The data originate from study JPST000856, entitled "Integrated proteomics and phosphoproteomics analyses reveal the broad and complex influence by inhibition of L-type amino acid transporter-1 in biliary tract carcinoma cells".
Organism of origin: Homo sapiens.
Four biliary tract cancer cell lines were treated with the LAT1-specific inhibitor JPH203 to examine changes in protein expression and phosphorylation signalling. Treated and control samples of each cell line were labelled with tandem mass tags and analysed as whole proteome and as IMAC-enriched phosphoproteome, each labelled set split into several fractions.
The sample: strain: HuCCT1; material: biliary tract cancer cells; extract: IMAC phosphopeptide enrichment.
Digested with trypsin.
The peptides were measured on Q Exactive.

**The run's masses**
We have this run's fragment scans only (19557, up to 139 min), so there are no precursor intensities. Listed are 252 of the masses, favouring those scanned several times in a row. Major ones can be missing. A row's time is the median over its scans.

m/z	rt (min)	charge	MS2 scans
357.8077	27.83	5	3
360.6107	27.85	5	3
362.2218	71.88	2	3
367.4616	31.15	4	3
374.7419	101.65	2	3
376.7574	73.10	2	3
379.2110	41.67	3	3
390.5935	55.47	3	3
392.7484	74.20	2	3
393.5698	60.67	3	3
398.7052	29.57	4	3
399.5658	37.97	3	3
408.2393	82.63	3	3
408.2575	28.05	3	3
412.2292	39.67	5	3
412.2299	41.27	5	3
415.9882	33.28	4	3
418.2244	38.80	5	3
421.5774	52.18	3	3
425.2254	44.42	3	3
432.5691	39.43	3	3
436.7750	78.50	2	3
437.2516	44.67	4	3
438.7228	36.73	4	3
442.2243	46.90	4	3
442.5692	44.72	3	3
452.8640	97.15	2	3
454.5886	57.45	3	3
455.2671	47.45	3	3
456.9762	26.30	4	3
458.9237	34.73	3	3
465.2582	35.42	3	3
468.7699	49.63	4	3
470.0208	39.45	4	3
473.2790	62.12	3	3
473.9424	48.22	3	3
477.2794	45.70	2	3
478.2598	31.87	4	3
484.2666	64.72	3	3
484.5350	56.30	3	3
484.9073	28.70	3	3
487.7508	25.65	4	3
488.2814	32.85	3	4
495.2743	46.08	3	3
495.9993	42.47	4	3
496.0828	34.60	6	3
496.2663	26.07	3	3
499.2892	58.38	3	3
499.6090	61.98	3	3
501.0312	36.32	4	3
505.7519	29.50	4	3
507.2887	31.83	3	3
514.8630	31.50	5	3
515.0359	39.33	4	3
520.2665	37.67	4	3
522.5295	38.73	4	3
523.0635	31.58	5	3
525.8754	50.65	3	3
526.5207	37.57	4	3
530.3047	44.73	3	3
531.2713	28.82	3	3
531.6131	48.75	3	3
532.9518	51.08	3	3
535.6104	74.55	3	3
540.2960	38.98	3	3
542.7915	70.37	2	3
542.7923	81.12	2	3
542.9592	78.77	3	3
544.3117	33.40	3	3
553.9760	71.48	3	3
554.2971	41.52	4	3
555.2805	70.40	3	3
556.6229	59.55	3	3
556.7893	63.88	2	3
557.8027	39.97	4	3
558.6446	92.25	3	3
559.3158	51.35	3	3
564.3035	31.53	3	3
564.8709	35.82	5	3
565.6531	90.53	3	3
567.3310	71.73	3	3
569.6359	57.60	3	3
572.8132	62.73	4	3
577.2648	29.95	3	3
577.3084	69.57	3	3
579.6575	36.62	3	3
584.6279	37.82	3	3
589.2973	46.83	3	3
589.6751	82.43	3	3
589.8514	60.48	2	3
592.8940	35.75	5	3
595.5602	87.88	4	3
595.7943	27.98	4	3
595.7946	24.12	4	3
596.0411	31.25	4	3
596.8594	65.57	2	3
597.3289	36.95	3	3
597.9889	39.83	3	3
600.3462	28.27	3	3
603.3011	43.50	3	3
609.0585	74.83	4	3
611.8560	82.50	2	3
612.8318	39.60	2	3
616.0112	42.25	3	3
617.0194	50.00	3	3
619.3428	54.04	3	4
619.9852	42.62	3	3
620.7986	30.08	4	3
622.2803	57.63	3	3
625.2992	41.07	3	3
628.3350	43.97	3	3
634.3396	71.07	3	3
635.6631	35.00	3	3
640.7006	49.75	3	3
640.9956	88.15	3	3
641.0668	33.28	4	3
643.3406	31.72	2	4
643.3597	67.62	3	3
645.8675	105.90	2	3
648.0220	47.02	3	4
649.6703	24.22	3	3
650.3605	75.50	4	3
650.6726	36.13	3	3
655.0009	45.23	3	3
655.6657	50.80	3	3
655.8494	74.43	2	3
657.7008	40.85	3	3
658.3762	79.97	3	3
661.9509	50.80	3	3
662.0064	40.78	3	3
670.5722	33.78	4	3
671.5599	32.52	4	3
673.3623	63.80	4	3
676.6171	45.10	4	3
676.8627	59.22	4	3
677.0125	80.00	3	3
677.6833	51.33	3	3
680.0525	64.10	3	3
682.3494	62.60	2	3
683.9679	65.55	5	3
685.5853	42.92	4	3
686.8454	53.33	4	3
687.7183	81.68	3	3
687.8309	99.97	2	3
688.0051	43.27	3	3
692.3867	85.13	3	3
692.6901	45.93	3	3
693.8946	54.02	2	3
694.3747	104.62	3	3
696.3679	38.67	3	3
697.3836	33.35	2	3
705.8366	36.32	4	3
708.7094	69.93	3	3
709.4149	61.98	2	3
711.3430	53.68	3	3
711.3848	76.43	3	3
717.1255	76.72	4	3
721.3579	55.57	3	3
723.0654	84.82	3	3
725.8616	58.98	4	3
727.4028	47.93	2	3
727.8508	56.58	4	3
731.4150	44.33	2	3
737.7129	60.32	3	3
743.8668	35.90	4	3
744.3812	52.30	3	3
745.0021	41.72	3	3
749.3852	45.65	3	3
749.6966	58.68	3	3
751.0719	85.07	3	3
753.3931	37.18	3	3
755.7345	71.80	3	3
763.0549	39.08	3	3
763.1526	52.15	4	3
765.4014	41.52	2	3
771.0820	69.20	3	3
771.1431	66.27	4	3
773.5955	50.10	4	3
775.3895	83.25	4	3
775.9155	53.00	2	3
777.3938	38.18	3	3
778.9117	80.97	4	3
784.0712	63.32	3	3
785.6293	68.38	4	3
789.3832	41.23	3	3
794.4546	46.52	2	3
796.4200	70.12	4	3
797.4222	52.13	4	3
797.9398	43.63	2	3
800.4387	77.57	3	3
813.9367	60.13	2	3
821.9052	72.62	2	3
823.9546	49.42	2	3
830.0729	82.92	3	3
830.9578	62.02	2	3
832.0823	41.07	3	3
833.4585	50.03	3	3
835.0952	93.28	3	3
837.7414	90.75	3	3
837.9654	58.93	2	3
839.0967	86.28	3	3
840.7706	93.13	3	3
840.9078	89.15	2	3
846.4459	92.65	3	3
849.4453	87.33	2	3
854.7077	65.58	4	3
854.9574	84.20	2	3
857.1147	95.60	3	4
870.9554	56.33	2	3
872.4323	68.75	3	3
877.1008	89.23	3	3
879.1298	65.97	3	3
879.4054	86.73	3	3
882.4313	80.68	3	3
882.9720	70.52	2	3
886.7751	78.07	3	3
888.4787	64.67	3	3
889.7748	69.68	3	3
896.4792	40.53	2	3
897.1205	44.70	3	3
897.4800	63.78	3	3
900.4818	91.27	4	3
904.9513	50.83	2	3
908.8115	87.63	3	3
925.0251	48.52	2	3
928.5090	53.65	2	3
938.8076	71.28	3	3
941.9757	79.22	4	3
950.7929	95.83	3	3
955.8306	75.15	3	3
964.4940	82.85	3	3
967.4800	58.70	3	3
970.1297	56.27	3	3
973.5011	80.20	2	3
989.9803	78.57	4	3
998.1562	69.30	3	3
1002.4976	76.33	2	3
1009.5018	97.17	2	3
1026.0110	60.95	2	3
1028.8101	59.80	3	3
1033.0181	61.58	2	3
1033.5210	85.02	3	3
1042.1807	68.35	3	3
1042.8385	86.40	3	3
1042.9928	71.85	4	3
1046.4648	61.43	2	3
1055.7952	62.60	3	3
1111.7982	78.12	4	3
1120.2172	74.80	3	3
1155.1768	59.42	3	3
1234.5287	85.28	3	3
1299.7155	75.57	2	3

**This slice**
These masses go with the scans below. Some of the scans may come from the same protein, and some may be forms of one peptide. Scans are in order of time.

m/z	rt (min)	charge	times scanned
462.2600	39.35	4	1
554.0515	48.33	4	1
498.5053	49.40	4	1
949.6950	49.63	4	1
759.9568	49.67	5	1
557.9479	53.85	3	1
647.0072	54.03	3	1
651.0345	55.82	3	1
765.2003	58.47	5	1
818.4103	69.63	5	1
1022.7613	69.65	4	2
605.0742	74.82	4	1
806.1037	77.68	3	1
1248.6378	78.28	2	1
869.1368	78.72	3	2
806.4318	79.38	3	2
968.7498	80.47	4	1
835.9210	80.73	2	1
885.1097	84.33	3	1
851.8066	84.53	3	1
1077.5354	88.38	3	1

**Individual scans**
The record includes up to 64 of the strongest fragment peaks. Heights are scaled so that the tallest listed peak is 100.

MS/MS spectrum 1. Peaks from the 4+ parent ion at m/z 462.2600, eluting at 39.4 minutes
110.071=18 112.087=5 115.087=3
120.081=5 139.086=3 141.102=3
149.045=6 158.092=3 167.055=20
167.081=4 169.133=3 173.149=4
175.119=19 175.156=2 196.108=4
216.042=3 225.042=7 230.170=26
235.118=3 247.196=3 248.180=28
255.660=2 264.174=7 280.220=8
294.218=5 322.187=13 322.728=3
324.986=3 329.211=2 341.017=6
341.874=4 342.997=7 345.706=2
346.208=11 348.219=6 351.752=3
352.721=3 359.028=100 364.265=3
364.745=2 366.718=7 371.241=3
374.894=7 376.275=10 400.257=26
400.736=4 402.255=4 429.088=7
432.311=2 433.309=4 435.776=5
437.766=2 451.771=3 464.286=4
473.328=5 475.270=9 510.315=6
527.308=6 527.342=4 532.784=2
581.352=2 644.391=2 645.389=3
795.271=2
Possible peptides: not identified

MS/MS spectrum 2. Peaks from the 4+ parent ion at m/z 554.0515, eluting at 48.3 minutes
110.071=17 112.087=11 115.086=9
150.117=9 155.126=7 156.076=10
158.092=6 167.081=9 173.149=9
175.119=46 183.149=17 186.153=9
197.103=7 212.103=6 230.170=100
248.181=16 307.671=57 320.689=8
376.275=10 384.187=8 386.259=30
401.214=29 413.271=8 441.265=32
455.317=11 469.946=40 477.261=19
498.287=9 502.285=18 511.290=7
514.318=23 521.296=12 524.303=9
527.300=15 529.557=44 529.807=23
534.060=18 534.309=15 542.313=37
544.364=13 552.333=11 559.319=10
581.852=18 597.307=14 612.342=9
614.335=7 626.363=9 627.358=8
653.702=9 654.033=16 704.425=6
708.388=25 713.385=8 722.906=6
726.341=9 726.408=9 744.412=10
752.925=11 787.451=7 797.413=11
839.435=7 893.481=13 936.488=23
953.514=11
Possible peptides: {"(tmt)-PNTPS(ph)PK(tmt)PLEGRPER": "confident"}
Marked peaks:
175.119,y1
401.214,y3
614.335,y5
307.671,y5^2
953.514,y8
477.261,y8^2
469.946,y10^3
441.265,b2
542.313,b3
158.092,y1-NH3
384.187,y3-NH3
597.307,y5-NH3
839.435,y7-NH3
936.488,y8-NH3
787.451,y12-H3PO4^2
524.303,b3-H2O
708.388,b5-H3PO4
581.852,b7-H3PO4^2
413.271,a2
514.318,a3
529.557,p-H3PO4^4
455.317,internal PK(tmt)
112.087,imm R-NH3
230.170,cleaved tag
529.807,p-H3PO4^4 iso1

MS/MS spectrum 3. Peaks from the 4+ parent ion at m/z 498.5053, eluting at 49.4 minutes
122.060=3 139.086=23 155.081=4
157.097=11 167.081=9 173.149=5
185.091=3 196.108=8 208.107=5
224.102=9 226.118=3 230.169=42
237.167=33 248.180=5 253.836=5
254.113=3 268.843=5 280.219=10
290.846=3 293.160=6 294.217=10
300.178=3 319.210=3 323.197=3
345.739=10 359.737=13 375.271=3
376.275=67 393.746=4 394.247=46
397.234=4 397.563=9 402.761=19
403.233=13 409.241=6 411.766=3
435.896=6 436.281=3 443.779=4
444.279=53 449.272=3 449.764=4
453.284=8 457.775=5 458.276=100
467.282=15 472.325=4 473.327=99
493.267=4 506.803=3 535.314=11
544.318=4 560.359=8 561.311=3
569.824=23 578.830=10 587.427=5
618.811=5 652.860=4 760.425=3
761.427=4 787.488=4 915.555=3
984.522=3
Possible peptides: {"(tmt)-K(tmt)MS(ph)QPGS(ph)PSPK(tmt)": "fairly confident"}
Marked peaks:
376.275,y1
473.327,y2
237.167,y2^2
560.359,y3
587.427,b1
294.217,b1^2
359.737,b2^2
787.488,b3-H3PO4
394.247,b3-H3PO4^2
458.276,b4-H3PO4^2
506.803,b5-H3PO4^2
535.314,b6-H3PO4^2
618.811,b7-H3PO4^2
155.081,internal PG
157.097,internal PS-CO
167.081,internal PS-H2O
185.091,internal PS
226.118,internal QP
230.169,cleaved tag

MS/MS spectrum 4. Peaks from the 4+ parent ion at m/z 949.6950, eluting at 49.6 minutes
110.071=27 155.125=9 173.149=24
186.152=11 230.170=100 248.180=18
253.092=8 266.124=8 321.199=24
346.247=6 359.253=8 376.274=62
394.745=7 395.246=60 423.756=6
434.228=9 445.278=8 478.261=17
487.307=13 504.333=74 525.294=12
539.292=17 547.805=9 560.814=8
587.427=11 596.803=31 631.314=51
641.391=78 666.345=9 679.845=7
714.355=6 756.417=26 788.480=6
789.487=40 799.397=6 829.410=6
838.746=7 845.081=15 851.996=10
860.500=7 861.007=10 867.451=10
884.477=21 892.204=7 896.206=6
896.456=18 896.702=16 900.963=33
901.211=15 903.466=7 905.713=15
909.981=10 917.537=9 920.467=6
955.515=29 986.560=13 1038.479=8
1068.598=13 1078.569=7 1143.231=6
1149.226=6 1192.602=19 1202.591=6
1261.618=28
Possible peptides: {"(tmt)-K(tmt)SDGAC(cam)DS(ph)PSS(ph)DK(tmt)ENSSQIAQDHQK(tmt)": "doubtful", "(tmt)-K(tmt)SDGAC(cam)DS(ph)PSSDK(tmt)ENSS(ph)QIAQDHQK(tmt)": "doubtful", "(tmt)-K(tmt)SDGAC(cam)DS(ph)PS(ph)SDK(tmt)ENSSQIAQDHQK(tmt)": "doubtful", "(tmt)-K(tmt)SDGAC(cam)DS(ph)PSSDK(tmt)ENS(ph)SQIAQDHQK(tmt)": "doubtful"}
Localization is not certain.
Marked peaks (best match):
376.274,y1
504.333,y2
641.391,y3
321.199,y3^2
756.417,y4
884.477,y5
955.515,y6
478.261,y6^2
1068.598,y7
587.427,b1
789.487,b3
395.246,b3^2
423.756,b4^2
917.537,b5
539.292,b6^2
1192.602,b7
596.803,b7^2
487.307,y2-NH3
867.451,y5-NH3
434.228,y5-NH3^2
1261.618,b8-H3PO4
631.314,b8-H3PO4^2
679.845,b9-H3PO4^2
253.092,internal DH
266.124,internal HQ
110.071,imm H
230.170,cleaved tag

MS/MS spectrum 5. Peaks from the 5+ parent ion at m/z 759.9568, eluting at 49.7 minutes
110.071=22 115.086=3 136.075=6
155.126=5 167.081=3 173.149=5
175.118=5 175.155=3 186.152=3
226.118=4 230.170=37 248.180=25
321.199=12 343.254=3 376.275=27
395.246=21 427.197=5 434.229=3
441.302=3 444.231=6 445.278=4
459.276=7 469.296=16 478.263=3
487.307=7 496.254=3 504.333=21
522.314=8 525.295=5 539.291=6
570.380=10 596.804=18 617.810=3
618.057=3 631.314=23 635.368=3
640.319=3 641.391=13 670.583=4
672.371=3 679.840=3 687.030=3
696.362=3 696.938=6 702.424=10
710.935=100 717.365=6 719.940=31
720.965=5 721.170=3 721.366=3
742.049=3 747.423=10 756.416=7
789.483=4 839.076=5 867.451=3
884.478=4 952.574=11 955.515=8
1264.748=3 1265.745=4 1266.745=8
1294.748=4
Possible peptides: {"(tmt)-K(tmt)SDGAC(cam)DS(ph)PSS(ph)DK(tmt)ENSSQIAQDHQK(tmt)": "doubtful", "(tmt)-K(tmt)SDGAC(cam)DS(ph)PSSDK(tmt)ENSS(ph)QIAQDHQK(tmt)": "doubtful", "(tmt)-K(tmt)SDGAC(cam)DS(ph)PSSDK(tmt)ENS(ph)SQIAQDHQK(tmt)": "doubtful", "(tmt)-K(tmt)SDGAC(cam)DS(ph)PS(ph)SDK(tmt)ENSSQIAQDHQK(tmt)": "doubtful"}
Localization is not certain.
Marked peaks (best match):
376.275,y1
504.333,y2
641.391,y3
321.199,y3^2
756.416,y4
884.478,y5
955.515,y6
478.263,y6^2
789.483,b3
395.246,b3^2
459.276,b5^2
539.291,b6^2
596.804,b7^2
487.307,y2-NH3
867.451,y5-NH3
434.229,y5-NH3^2
631.314,b8-H3PO4^2
679.840,b9-H3PO4^2
110.071,imm H
230.170,cleaved tag

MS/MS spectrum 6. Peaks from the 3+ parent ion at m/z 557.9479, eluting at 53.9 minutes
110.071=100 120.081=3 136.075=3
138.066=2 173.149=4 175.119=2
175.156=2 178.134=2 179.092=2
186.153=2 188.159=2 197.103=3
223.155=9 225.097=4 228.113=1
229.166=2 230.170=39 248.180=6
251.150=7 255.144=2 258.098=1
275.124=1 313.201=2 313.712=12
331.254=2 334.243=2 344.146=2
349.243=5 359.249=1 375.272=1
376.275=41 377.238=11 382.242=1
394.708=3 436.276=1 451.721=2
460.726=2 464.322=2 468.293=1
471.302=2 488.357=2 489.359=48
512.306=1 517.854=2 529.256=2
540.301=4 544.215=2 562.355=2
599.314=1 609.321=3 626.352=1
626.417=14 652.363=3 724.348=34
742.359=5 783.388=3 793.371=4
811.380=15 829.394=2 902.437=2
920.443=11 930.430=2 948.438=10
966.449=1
Possible peptides: {"(tmt)-FYSDS(ph)HHLK(tmt)": "leaning", "(tmt)-FYS(ph)DSHHLK(tmt)": "doubtful"}
Localization is not certain.
Marked peaks (best match):
376.275,y1
489.359,y2
626.417,y3
313.712,y3^2
382.242,y4^2
377.238,b1
540.301,b2
742.359,b4
359.249,y1-NH3
599.314,y8-H3PO4^2
609.321,b3-H2O
724.348,b4-H2O
811.380,b5-H3PO4
948.438,b6-H3PO4
349.243,a1
512.306,a2
223.155,internal HL-CO
251.150,internal HL
275.124,internal HH
110.071,imm H
120.081,imm F
136.075,imm Y
230.170,cleaved tag

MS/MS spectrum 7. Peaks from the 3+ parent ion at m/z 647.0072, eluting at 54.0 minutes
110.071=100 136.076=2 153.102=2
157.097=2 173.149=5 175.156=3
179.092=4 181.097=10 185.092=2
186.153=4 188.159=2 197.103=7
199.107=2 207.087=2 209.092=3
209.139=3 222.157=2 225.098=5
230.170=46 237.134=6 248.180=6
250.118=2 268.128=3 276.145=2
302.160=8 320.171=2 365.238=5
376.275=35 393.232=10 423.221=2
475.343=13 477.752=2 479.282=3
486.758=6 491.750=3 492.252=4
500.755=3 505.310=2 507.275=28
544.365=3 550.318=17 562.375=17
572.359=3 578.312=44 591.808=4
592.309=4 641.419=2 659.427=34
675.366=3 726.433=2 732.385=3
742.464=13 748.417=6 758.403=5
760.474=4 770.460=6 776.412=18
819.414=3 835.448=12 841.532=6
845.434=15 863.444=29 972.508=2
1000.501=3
Possible peptides: {"(tmt)-YNAPTSHVT(ph)PSVK(tmt)": "confident"}
Marked peaks:
376.275,y1
475.343,y2
562.375,y3
659.427,y4
393.232,b1
507.275,b2
578.312,b3
675.366,b4
776.412,b5
863.444,b6
1000.501,b7
500.755,b7^2
544.365,y3-H2O
641.419,y4-H2O
742.464,y5-H3PO4
841.532,y6-H3PO4
758.403,b5-H2O
845.434,b6-H2O
491.750,b7-H2O^2
591.808,b9-H3PO4^2
365.238,a1
479.282,a2
550.318,a3
748.417,a5
835.448,a6
972.508,a7
157.097,internal PS-CO
181.097,internal PT-H2O
185.092,internal PS
197.103,internal SH-CO
199.107,internal PT
207.087,internal SH-H2O
209.139,internal HV-CO
225.098,internal SH
237.134,internal HV
110.071,imm H
136.076,imm Y
230.170,cleaved tag
492.252,b7-H2O^2 iso1
592.309,b9-H3PO4^2 iso1

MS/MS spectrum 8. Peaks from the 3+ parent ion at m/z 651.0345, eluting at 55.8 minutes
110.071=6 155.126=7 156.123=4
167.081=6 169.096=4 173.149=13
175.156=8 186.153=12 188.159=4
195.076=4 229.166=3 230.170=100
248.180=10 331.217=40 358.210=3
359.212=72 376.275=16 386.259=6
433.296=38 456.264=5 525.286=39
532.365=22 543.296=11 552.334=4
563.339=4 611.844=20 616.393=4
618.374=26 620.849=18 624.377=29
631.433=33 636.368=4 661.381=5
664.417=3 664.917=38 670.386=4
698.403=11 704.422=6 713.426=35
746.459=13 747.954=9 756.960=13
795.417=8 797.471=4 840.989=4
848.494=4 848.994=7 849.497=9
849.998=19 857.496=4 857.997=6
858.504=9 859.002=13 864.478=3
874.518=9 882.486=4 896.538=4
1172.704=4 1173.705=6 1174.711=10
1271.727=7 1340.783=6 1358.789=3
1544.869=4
Possible peptides: {"(tmt)-EPS(ph)PK(tmt)QDVVGK(tmt)": "confident"}
Marked peaks:
376.275,y1
433.296,y2
532.365,y3
631.433,y4
746.459,y5
874.518,y6
616.393,y7^2
664.917,y8^2
359.212,b1
456.264,b2
857.496,y6-NH3
747.954,y10-H3PO4^2
525.286,b3-H3PO4
611.844,b7-H3PO4^2
661.381,b8-H3PO4^2
331.217,a1
618.374,p-H3PO4^3
698.403,internal PK(tmt)QD
797.471,internal PK(tmt)QDV
896.538,internal PK(tmt)QDVV
230.170,cleaved tag

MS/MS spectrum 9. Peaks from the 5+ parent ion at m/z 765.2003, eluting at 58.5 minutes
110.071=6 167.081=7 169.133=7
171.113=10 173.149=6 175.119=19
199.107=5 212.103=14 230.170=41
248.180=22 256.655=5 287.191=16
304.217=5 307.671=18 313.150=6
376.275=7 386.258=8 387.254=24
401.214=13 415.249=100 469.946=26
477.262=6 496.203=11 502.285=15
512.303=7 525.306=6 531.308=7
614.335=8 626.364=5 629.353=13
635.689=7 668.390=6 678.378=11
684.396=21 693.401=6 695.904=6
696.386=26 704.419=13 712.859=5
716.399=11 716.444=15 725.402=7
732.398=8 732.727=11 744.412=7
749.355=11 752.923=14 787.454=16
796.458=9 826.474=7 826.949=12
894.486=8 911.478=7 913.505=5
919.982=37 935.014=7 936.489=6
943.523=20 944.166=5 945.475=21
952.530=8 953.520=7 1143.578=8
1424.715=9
Relative to scan 2, the neutral mass is about 1608.79 Da heavier. Shared peaks include scan 2's y1, y3, y5, y5^2, y8, y8^2 and y10^3.
Possible peptides: {"(tmt)-GQPPSPTPVPRPPDADPNTPS(ph)PK(tmt)PLEGRPER": "leaning", "(tmt)-GQPPSPTPVPRPPDADPNT(ph)PSPK(tmt)PLEGRPER": "doubtful"}
Localization is not certain.
Marked peaks (best match):
175.119,y1
401.214,y3
614.335,y5
307.671,y5^2
953.520,y8
477.262,y8^2
704.419,y10^2
469.946,y10^3
287.191,b1
415.249,b2
512.303,b3
696.386,b5
894.486,b7
826.949,b14^2
919.982,b16^2
936.489,y8-NH3
695.904,y10-NH3^2
787.454,y12-H3PO4^2
943.523,y15-H3PO4^2
678.378,b5-H2O
387.254,a2
668.390,a5
171.113,internal PT-CO
199.107,internal PT
212.103,internal PN
313.150,internal PNT
496.203,internal PPDAD
230.170,cleaved tag

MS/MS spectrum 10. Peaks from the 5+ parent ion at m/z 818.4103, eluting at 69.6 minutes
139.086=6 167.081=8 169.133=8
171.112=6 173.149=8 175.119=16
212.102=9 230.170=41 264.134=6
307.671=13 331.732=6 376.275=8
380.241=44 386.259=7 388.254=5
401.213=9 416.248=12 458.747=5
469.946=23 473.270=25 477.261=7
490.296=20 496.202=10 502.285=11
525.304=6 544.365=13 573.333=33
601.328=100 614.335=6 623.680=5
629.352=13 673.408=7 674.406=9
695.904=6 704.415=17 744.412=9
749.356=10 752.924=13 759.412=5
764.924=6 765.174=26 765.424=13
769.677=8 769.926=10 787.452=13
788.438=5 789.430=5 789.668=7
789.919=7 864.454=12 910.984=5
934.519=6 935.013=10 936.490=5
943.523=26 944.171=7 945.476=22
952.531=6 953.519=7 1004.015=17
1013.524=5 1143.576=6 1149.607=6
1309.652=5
Relative to scan 2, the neutral mass is about 1874.84 Da heavier. Shared peaks include that scan's y1, y3, y5, y5^2, y8, y8^2 and y10^3.
Possible peptides: {"(tmt)-WGQPPS(ph)PTPVPRPPDADPNTPS(ph)PK(tmt)PLEGRPER": "leaning", "(tmt)-WGQPPSPT(ph)PVPRPPDADPNTPS(ph)PK(tmt)PLEGRPER": "doubtful"}
Localization is not certain.
Marked peaks (best match):
175.119,y1
401.213,y3
614.335,y5
307.671,y5^2
953.519,y8
477.261,y8^2
704.415,y10^2
469.946,y10^3
416.248,b1
473.270,b2
601.328,b3
936.490,y8-NH3
695.904,y10-NH3^2
787.452,y12-H3PO4^2
943.523,y15-H3PO4^2
1309.652,y21-NH3^2
864.454,b6-H3PO4
910.984,b15-H3PO4^2
1004.015,b17-H3PO4^2
388.254,a1
573.333,a3
212.102,internal PN
496.202,internal PPDAD
230.170,cleaved tag

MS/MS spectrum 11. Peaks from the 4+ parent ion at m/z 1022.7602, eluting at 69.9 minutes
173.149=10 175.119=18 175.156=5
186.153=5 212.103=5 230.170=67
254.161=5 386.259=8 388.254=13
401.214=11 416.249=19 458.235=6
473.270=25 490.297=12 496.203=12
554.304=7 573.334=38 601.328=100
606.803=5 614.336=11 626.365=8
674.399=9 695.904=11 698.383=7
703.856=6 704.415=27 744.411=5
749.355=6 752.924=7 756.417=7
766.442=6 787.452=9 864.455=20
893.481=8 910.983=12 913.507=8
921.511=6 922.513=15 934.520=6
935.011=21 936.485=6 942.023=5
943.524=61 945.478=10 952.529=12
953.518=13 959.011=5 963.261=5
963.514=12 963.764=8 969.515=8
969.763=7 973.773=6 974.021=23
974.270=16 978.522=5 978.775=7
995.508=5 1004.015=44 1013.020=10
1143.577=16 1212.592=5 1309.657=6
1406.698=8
Compared with scan 2, this peptide measures about 1874.83 Da heavier. The peaks in common include that scan's y1, y3, y5 and y8.
Possible peptides: {"(tmt)-WGQPPS(ph)PTPVPRPPDADPNTPS(ph)PK(tmt)PLEGRPER": "leaning", "(tmt)-WGQPPSPT(ph)PVPRPPDADPNTPS(ph)PK(tmt)PLEGRPER": "doubtful"}
Localization is not certain.
Marked peaks (best match):
175.119,y1
401.214,y3
614.336,y5
953.518,y8
704.415,y10^2
416.249,b1
473.270,b2
601.328,b3
698.383,b4
936.485,y8-NH3
695.904,y10-NH3^2
787.452,y12-H3PO4^2
943.524,y15-H3PO4^2
1309.657,y21-NH3^2
864.455,b6-H3PO4
756.417,b12-H3PO4^2
910.983,b15-H3PO4^2
1004.015,b17-H3PO4^2
388.254,a1
573.334,a3
212.103,internal PN
254.161,internal PR
496.203,internal PPDAD
230.170,cleaved tag

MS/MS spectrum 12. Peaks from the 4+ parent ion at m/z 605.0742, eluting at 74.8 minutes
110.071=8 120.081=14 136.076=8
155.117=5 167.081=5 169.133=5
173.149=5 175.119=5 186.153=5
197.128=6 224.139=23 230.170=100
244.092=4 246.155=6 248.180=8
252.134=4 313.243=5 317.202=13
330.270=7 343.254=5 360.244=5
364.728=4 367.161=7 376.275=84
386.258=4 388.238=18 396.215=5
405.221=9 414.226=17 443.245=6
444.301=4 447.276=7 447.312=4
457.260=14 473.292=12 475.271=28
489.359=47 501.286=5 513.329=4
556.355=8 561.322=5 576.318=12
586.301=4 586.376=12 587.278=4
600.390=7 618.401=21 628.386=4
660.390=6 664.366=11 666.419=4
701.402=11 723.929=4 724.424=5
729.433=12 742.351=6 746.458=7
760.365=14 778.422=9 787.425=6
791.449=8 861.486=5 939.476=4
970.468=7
Possible peptides: {"(tmt)-SASQ(deam)S(ph)SLDK(tmt)LDQELK(tmt)": "fairly confident"}
Marked peaks:
376.275,y1
489.359,y2
618.401,y3
746.458,y4
861.486,y5
666.419,y7^2
723.929,y8^2
317.202,b1
388.238,b2
475.271,b3
600.390,y3-H2O
729.433,y4-NH3
364.728,y4-H2O^2
457.260,b3-H2O
586.301,b4-H2O
760.365,b6-H3PO4
787.425,b11-H3PO4^2
360.244,a2
447.276,a3
244.092,internal DQ
473.292,internal DK(tmt)
586.376,internal LDK(tmt)
701.402,internal DK(tmt)LD
230.170,cleaved tag

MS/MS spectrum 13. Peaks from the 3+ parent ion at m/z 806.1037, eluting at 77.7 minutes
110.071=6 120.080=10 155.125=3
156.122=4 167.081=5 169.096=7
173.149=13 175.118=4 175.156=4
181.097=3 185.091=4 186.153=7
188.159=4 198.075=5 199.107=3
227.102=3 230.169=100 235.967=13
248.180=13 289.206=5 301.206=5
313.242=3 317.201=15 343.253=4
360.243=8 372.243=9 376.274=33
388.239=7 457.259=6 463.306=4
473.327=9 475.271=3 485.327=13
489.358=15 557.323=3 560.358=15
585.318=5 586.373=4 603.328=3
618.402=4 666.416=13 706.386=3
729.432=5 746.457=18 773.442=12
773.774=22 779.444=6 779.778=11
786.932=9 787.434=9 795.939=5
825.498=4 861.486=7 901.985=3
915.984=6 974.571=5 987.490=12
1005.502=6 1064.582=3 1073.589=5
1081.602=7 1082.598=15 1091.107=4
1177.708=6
Relative to scan 12, the neutral mass is about 0.98 Da lighter. Shared peaks include that scan's b2, b3, y1, y2, y3, y4, y5 and y7^2.
Possible peptides: {"(tmt)-SASQS(ph)SLDK(tmt)LDQELK(tmt)": "tentative", "(tmt)-SASQSS(ph)LDK(tmt)LDQELK(tmt)": "doubtful"}
Localization is not certain.
Marked peaks (best match):
376.274,y1
489.358,y2
618.402,y3
746.457,y4
861.486,y5
974.571,y6
666.416,y7^2
317.201,b1
388.239,b2
475.271,b3
603.328,b4
729.432,y4-NH3
457.259,b3-H2O
585.318,b4-H2O
987.490,b8-H3PO4
786.932,b11-H3PO4^2
289.206,a1
360.243,a2
773.442,p-H3PO4^3
586.373,internal LDK(tmt)
230.169,cleaved tag
773.774,p-H3PO4^3 iso1
787.434,b11-H3PO4^2 iso1

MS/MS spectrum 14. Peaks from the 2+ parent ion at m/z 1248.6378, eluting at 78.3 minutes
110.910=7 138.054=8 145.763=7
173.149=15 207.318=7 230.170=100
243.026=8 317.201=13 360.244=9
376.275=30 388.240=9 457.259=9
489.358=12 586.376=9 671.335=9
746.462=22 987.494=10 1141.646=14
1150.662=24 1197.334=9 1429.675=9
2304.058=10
Possible peptides: {"(tmt)-SAS(ph)QS(ph)SLDK(tmt)LDQELK(tmt)": "tentative", "(tmt)-SAS(ph)QSS(ph)LDK(tmt)LDQELK(tmt)": "tentative", "(tmt)-SASQS(ph)S(ph)LDK(tmt)LDQELK(tmt)": "doubtful"}
Localization is not certain.
Marked peaks (best match):
376.275,y1
489.358,y2
746.462,y4
317.201,b1
388.240,b2
457.259,b3-H3PO4
360.244,a2
586.376,internal LDK(tmt)
230.170,cleaved tag

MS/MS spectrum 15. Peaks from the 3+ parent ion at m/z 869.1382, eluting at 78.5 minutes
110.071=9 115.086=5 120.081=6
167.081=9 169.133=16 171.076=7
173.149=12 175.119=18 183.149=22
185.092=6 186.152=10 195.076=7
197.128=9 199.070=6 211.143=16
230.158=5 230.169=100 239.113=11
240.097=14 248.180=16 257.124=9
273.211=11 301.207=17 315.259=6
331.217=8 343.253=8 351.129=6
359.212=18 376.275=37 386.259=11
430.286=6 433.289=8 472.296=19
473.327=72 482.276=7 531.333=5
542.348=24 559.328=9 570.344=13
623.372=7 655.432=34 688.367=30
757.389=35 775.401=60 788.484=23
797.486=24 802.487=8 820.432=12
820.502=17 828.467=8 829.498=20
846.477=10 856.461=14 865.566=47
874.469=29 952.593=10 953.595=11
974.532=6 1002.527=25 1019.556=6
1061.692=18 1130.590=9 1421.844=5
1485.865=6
Possible peptides: {"(tmt)-ELSESVQQQSTPVPLIS(ph)PK(tmt)": "confident"}
Marked peaks:
376.275,y1
473.327,y2
482.276,y6^2
359.212,b1
472.296,b2
559.328,b3
688.367,b4
775.401,b5
874.469,b6
1002.527,b7
1130.590,b8
542.348,y3-H3PO4
655.432,y4-H3PO4
865.566,y6-H3PO4
433.289,y6-H3PO4^2
1061.692,y8-H3PO4
757.389,b5-H2O
856.461,b6-H2O
331.217,a1
531.333,a3
846.477,a6
974.532,a7
169.133,internal PV-CO
183.149,internal PL-CO
197.128,internal PV
211.143,internal PL
257.124,internal QQ
230.169,cleaved tag

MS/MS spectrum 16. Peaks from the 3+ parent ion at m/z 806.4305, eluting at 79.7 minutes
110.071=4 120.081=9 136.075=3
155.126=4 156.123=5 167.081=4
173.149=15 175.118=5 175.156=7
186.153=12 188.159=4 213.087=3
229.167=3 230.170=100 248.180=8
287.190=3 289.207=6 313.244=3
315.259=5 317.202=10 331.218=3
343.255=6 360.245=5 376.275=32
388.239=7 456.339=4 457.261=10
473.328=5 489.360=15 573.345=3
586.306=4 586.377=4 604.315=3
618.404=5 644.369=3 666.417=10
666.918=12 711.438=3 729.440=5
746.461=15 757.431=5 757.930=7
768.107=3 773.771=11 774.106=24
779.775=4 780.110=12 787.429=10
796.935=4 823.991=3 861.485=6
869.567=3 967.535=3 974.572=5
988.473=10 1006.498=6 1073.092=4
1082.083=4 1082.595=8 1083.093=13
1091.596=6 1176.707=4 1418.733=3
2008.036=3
Same neutral mass as scan 12, at another charge, but 5 min later. A modification may sit on another residue here, which would move the fragments between the two sites. Recurring here: scan 12's b1, b2, y1, y2, y3, y4, y5 and y7^2.
Possible peptides: {"(tmt)-SAS(ph)Q(deam)SSLDK(tmt)LDQELK(tmt)": "fairly confident"}
Marked peaks:
376.275,y1
489.360,y2
618.404,y3
746.461,y4
861.485,y5
974.572,y6
666.417,y7^2
823.991,y10^2
317.202,b1
388.239,b2
729.440,y4-NH3
457.261,b3-H3PO4
586.306,b4-H3PO4
988.473,b8-H3PO4
787.429,b11-H3PO4^2
289.207,a1
360.245,a2
773.771,p-H3PO4^3
586.377,internal LDK(tmt)
230.170,cleaved tag
666.918,y7^2 iso1
774.106,p-H3PO4^3 iso1

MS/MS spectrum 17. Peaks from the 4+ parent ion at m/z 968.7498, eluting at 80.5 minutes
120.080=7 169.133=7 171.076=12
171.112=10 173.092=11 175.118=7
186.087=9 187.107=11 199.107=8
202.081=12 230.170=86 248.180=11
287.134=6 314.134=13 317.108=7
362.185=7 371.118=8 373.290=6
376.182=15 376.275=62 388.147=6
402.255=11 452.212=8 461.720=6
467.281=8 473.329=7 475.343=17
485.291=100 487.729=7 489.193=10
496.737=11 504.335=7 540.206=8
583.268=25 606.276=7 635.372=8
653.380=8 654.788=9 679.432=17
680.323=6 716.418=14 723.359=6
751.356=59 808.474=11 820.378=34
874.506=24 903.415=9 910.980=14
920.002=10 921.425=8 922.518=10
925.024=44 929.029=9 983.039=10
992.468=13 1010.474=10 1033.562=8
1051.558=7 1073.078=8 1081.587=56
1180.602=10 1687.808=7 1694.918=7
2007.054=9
Possible peptides: {"(tmt)-ATT(ph)PASTANSDVATIPTDTPLK(tmt)EENEGFVK(tmt)": "fairly confident"}
Marked peaks:
376.275,y1
475.343,y2
679.432,y4
808.474,y5
922.518,y6
1051.558,y7
1180.602,y8
874.506,y11^2
925.024,y12^2
1081.587,y15^2
402.255,b2
583.268,b3
680.323,b4
751.356,b5
1010.474,b8
1073.078,y15-NH3^2
485.291,b3-H3PO4
653.380,b5-H3PO4
820.378,b6-H2O
921.425,b7-H2O
992.468,b8-H2O
723.359,a5
171.112,internal VA
173.092,internal TA
186.087,internal AN
199.107,internal PT
202.081,internal NS
287.134,internal TAN
314.134,internal PTD
317.108,internal NSD
388.147,internal ANSD
120.080,imm F
230.170,cleaved tag

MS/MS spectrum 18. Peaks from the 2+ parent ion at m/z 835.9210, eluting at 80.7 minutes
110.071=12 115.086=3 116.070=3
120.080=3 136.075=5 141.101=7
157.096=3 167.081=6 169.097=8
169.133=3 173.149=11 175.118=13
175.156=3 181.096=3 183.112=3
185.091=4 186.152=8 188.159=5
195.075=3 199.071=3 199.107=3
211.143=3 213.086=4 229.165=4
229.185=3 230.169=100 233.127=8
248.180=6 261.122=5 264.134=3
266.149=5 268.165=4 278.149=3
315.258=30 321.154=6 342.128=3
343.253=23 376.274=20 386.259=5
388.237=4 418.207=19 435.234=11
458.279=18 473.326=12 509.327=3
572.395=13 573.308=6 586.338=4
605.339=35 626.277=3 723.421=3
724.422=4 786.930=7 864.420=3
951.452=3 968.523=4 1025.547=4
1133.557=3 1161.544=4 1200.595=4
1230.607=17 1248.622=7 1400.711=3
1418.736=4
Possible peptides: {"(tmt)-LPS(ph)LSGSDGIPYR": "fairly confident"}
Marked peaks:
175.118,y1
435.234,y3
605.339,y5
864.420,y8
951.452,y9
343.253,b1
321.154,y2-NH3
418.207,y3-NH3
1133.557,y11-H3PO4
1230.607,y12-H3PO4
509.327,b3-H3PO4
968.523,b8-H3PO4
1025.547,b9-H3PO4
315.258,a1
786.930,p-H3PO4^2
268.165,internal GIP
136.075,imm Y
230.169,cleaved tag

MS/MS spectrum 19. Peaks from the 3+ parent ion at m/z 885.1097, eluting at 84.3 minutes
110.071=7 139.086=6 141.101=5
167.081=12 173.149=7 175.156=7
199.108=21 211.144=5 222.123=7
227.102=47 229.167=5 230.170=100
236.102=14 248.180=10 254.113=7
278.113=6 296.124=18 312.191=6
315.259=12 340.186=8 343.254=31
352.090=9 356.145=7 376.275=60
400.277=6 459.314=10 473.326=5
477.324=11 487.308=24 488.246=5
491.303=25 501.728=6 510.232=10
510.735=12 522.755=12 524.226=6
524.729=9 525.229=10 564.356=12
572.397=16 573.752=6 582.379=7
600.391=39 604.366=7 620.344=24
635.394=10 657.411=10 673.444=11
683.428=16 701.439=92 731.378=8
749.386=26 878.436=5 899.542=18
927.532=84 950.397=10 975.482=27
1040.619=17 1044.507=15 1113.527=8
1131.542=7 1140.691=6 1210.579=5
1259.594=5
Possible peptides: {"(tmt)-LGSLTPEIVSTPSS(ph)PEEEDK(tmt)": "fairly confident"}
Marked peaks:
376.275,y1
491.303,y2
620.344,y3
749.386,y4
878.436,y5
975.482,y6
488.246,y6^2
343.254,b1
400.277,b2
487.308,b3
600.391,b4
701.439,b5
927.532,b7
1040.619,b8
731.378,y4-H2O
1044.507,y7-H3PO4
522.755,y7-H3PO4^2
1131.542,y8-H3PO4
582.379,b4-H2O
683.428,b5-H2O
315.259,a1
459.314,a3
572.397,a4
673.444,a5
899.542,a7
199.108,internal TP
227.102,internal PE
312.191,internal LTP
340.186,internal PEI
352.090,internal PSS(ph)
356.145,internal PEE
230.170,cleaved tag

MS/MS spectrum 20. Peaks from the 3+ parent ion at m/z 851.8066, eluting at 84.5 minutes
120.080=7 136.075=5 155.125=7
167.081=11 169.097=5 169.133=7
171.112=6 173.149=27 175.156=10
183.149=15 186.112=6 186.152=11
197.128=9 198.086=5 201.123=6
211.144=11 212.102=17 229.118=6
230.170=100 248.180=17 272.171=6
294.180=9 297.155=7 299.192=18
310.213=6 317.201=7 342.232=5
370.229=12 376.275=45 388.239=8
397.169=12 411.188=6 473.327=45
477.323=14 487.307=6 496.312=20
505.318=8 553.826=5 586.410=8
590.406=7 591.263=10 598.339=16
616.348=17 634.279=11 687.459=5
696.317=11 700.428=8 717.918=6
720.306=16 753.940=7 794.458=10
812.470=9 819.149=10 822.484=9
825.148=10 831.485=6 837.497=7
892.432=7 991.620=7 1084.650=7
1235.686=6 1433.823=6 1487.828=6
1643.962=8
Possible peptides: {"(tmt)-S(ph)AIDLTPIVVEDK(tmt)EEK(tmt)": "fairly confident", "(tmt)-SAIDLT(ph)PIVVEDK(tmt)EEK(tmt)": "doubtful"}
Localization is not certain.
Marked peaks (best match):
376.275,y1
505.318,y2
991.620,y4
496.312,y4^2
553.826,y5^2
1235.686,y6
1433.823,y8
1643.962,y10
822.484,y10^2
397.169,b1
696.317,b4
487.307,y2-H2O
616.348,y3-H2O
370.229,b2-H3PO4
598.339,b4-H3PO4
812.470,b6-H3PO4
892.432,b6-H2O
819.149,p-H3PO4^3
310.213,internal PIV
230.170,cleaved tag

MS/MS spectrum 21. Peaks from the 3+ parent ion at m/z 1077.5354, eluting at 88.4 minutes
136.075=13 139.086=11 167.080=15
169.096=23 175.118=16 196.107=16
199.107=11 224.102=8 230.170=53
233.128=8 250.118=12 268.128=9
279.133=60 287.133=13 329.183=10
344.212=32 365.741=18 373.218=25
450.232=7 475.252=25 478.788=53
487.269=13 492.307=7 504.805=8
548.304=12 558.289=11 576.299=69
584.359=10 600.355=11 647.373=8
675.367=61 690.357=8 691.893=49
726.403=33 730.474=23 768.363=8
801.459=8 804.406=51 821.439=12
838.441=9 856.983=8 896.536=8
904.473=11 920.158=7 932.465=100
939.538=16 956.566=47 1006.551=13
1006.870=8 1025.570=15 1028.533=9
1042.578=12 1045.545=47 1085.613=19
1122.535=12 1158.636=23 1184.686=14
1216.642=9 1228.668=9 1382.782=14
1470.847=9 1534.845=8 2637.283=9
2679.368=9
Possible peptides: {"(tmt)-NMTVEQLLTGS(ph)PTS(ph)PTVEPEK(tmt)PTR": "tentative", "(tmt)-NMTVEQLLTGSPT(ph)S(ph)PTVEPEK(tmt)PTR": "doubtful", "(tmt)-NMTVEQLLT(ph)GSPTS(ph)PTVEPEK(tmt)PTR": "doubtful"}
Localization is not certain.
Marked peaks (best match):
175.118,y1
373.218,y3
730.474,y4
365.741,y4^2
956.566,y6
478.788,y6^2
1085.613,y7
1184.686,y8
1382.782,y10
691.893,y10^2
344.212,b1
475.252,b2
576.299,b3
675.367,b4
804.406,b5
932.465,b6
1045.545,b7
1158.636,b8
939.538,y6-NH3
726.403,y11-H3PO4^2
2637.283,y21-H2O
558.289,b3-H2O
1028.533,b7-NH3
548.304,a3
647.373,a4
904.473,a6
199.107,internal PT
584.359,internal PEK(tmt)
230.170,cleaved tag

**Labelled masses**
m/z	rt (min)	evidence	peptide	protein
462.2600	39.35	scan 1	unlabelled	-
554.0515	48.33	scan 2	(tmt)-PNTPS(ph)PK(tmt)PLEGRPER	CHD4
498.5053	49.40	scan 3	(tmt)-K(tmt)MS(ph)QPGS(ph)PSPK(tmt)	CHD4
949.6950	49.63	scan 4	(tmt)-K(tmt)SDGAC(cam)DS(ph)PSS(ph)DK(tmt)ENSSQIAQDHQK(tmt) (site uncertain)	BAZ1B
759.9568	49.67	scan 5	(tmt)-K(tmt)SDGAC(cam)DS(ph)PSS(ph)DK(tmt)ENSSQIAQDHQK(tmt) (site uncertain)	BAZ1B
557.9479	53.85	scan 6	(tmt)-FYSDS(ph)HHLK(tmt) (site uncertain)	PHF3
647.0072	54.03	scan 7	(tmt)-YNAPTSHVT(ph)PSVK(tmt)	SPAG9
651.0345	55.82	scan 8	(tmt)-EPS(ph)PK(tmt)QDVVGK(tmt)	ZMYND8
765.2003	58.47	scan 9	(tmt)-GQPPSPTPVPRPPDADPNTPS(ph)PK(tmt)PLEGRPER (site uncertain)	CHD4
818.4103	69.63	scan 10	(tmt)-WGQPPS(ph)PTPVPRPPDADPNTPS(ph)PK(tmt)PLEGRPER (site uncertain)	CHD4
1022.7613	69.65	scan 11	(tmt)-WGQPPS(ph)PTPVPRPPDADPNTPS(ph)PK(tmt)PLEGRPER (site uncertain)	CHD4
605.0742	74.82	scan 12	(tmt)-SASQ(deam)S(ph)SLDK(tmt)LDQELK(tmt)	SPAG9
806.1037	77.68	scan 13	(tmt)-SASQS(ph)SLDK(tmt)LDQELK(tmt) (site uncertain)	SPAG9
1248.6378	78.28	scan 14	(tmt)-SAS(ph)QS(ph)SLDK(tmt)LDQELK(tmt) (site uncertain)	SPAG9
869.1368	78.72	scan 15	(tmt)-ELSESVQQQSTPVPLIS(ph)PK(tmt)	ZMYND8
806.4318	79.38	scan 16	(tmt)-SAS(ph)Q(deam)SSLDK(tmt)LDQELK(tmt)	SPAG9
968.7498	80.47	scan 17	(tmt)-ATT(ph)PASTANSDVATIPTDTPLK(tmt)EENEGFVK(tmt)	SPAG9
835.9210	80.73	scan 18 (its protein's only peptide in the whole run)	(tmt)-LPS(ph)LSGSDGIPYR	EPHA1 (rests on one peptide)
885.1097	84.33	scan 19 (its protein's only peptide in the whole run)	(tmt)-LGSLTPEIVSTPSS(ph)PEEEDK(tmt)	UBXN2B (rests on one peptide)
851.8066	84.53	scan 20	(tmt)-S(ph)AIDLTPIVVEDK(tmt)EEK(tmt) (site uncertain)	CHD4
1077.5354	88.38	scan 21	(tmt)-NMTVEQLLTGS(ph)PTS(ph)PTVEPEK(tmt)PTR (site uncertain)	UBE2O

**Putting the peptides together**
- Scans 2, 3, 9, 10, 11 and 20: 5 peptides of Chromodomain-helicase-DNA-binding protein 4 (CHD4, Q14839). These scans cover residues 510-541, 1529-1539 and 1648-1663 of its 1912 residues.
- Scans 7, 12, 13, 14, 16 and 17: 3 peptides of C-Jun-amino-terminal kinase-interacting protein 4 (SPAG9, O60271). These scans cover residues 274-303, 578-590 and 728-742 of its 1321 residues.
- Scans 8 and 15: 2 peptides of MYND-type zinc finger-containing chromatin reader ZMYND8 (ZMYND8, Q9ULU4). These scans cover residues 531-549 and 735-745 of its 1186 residues.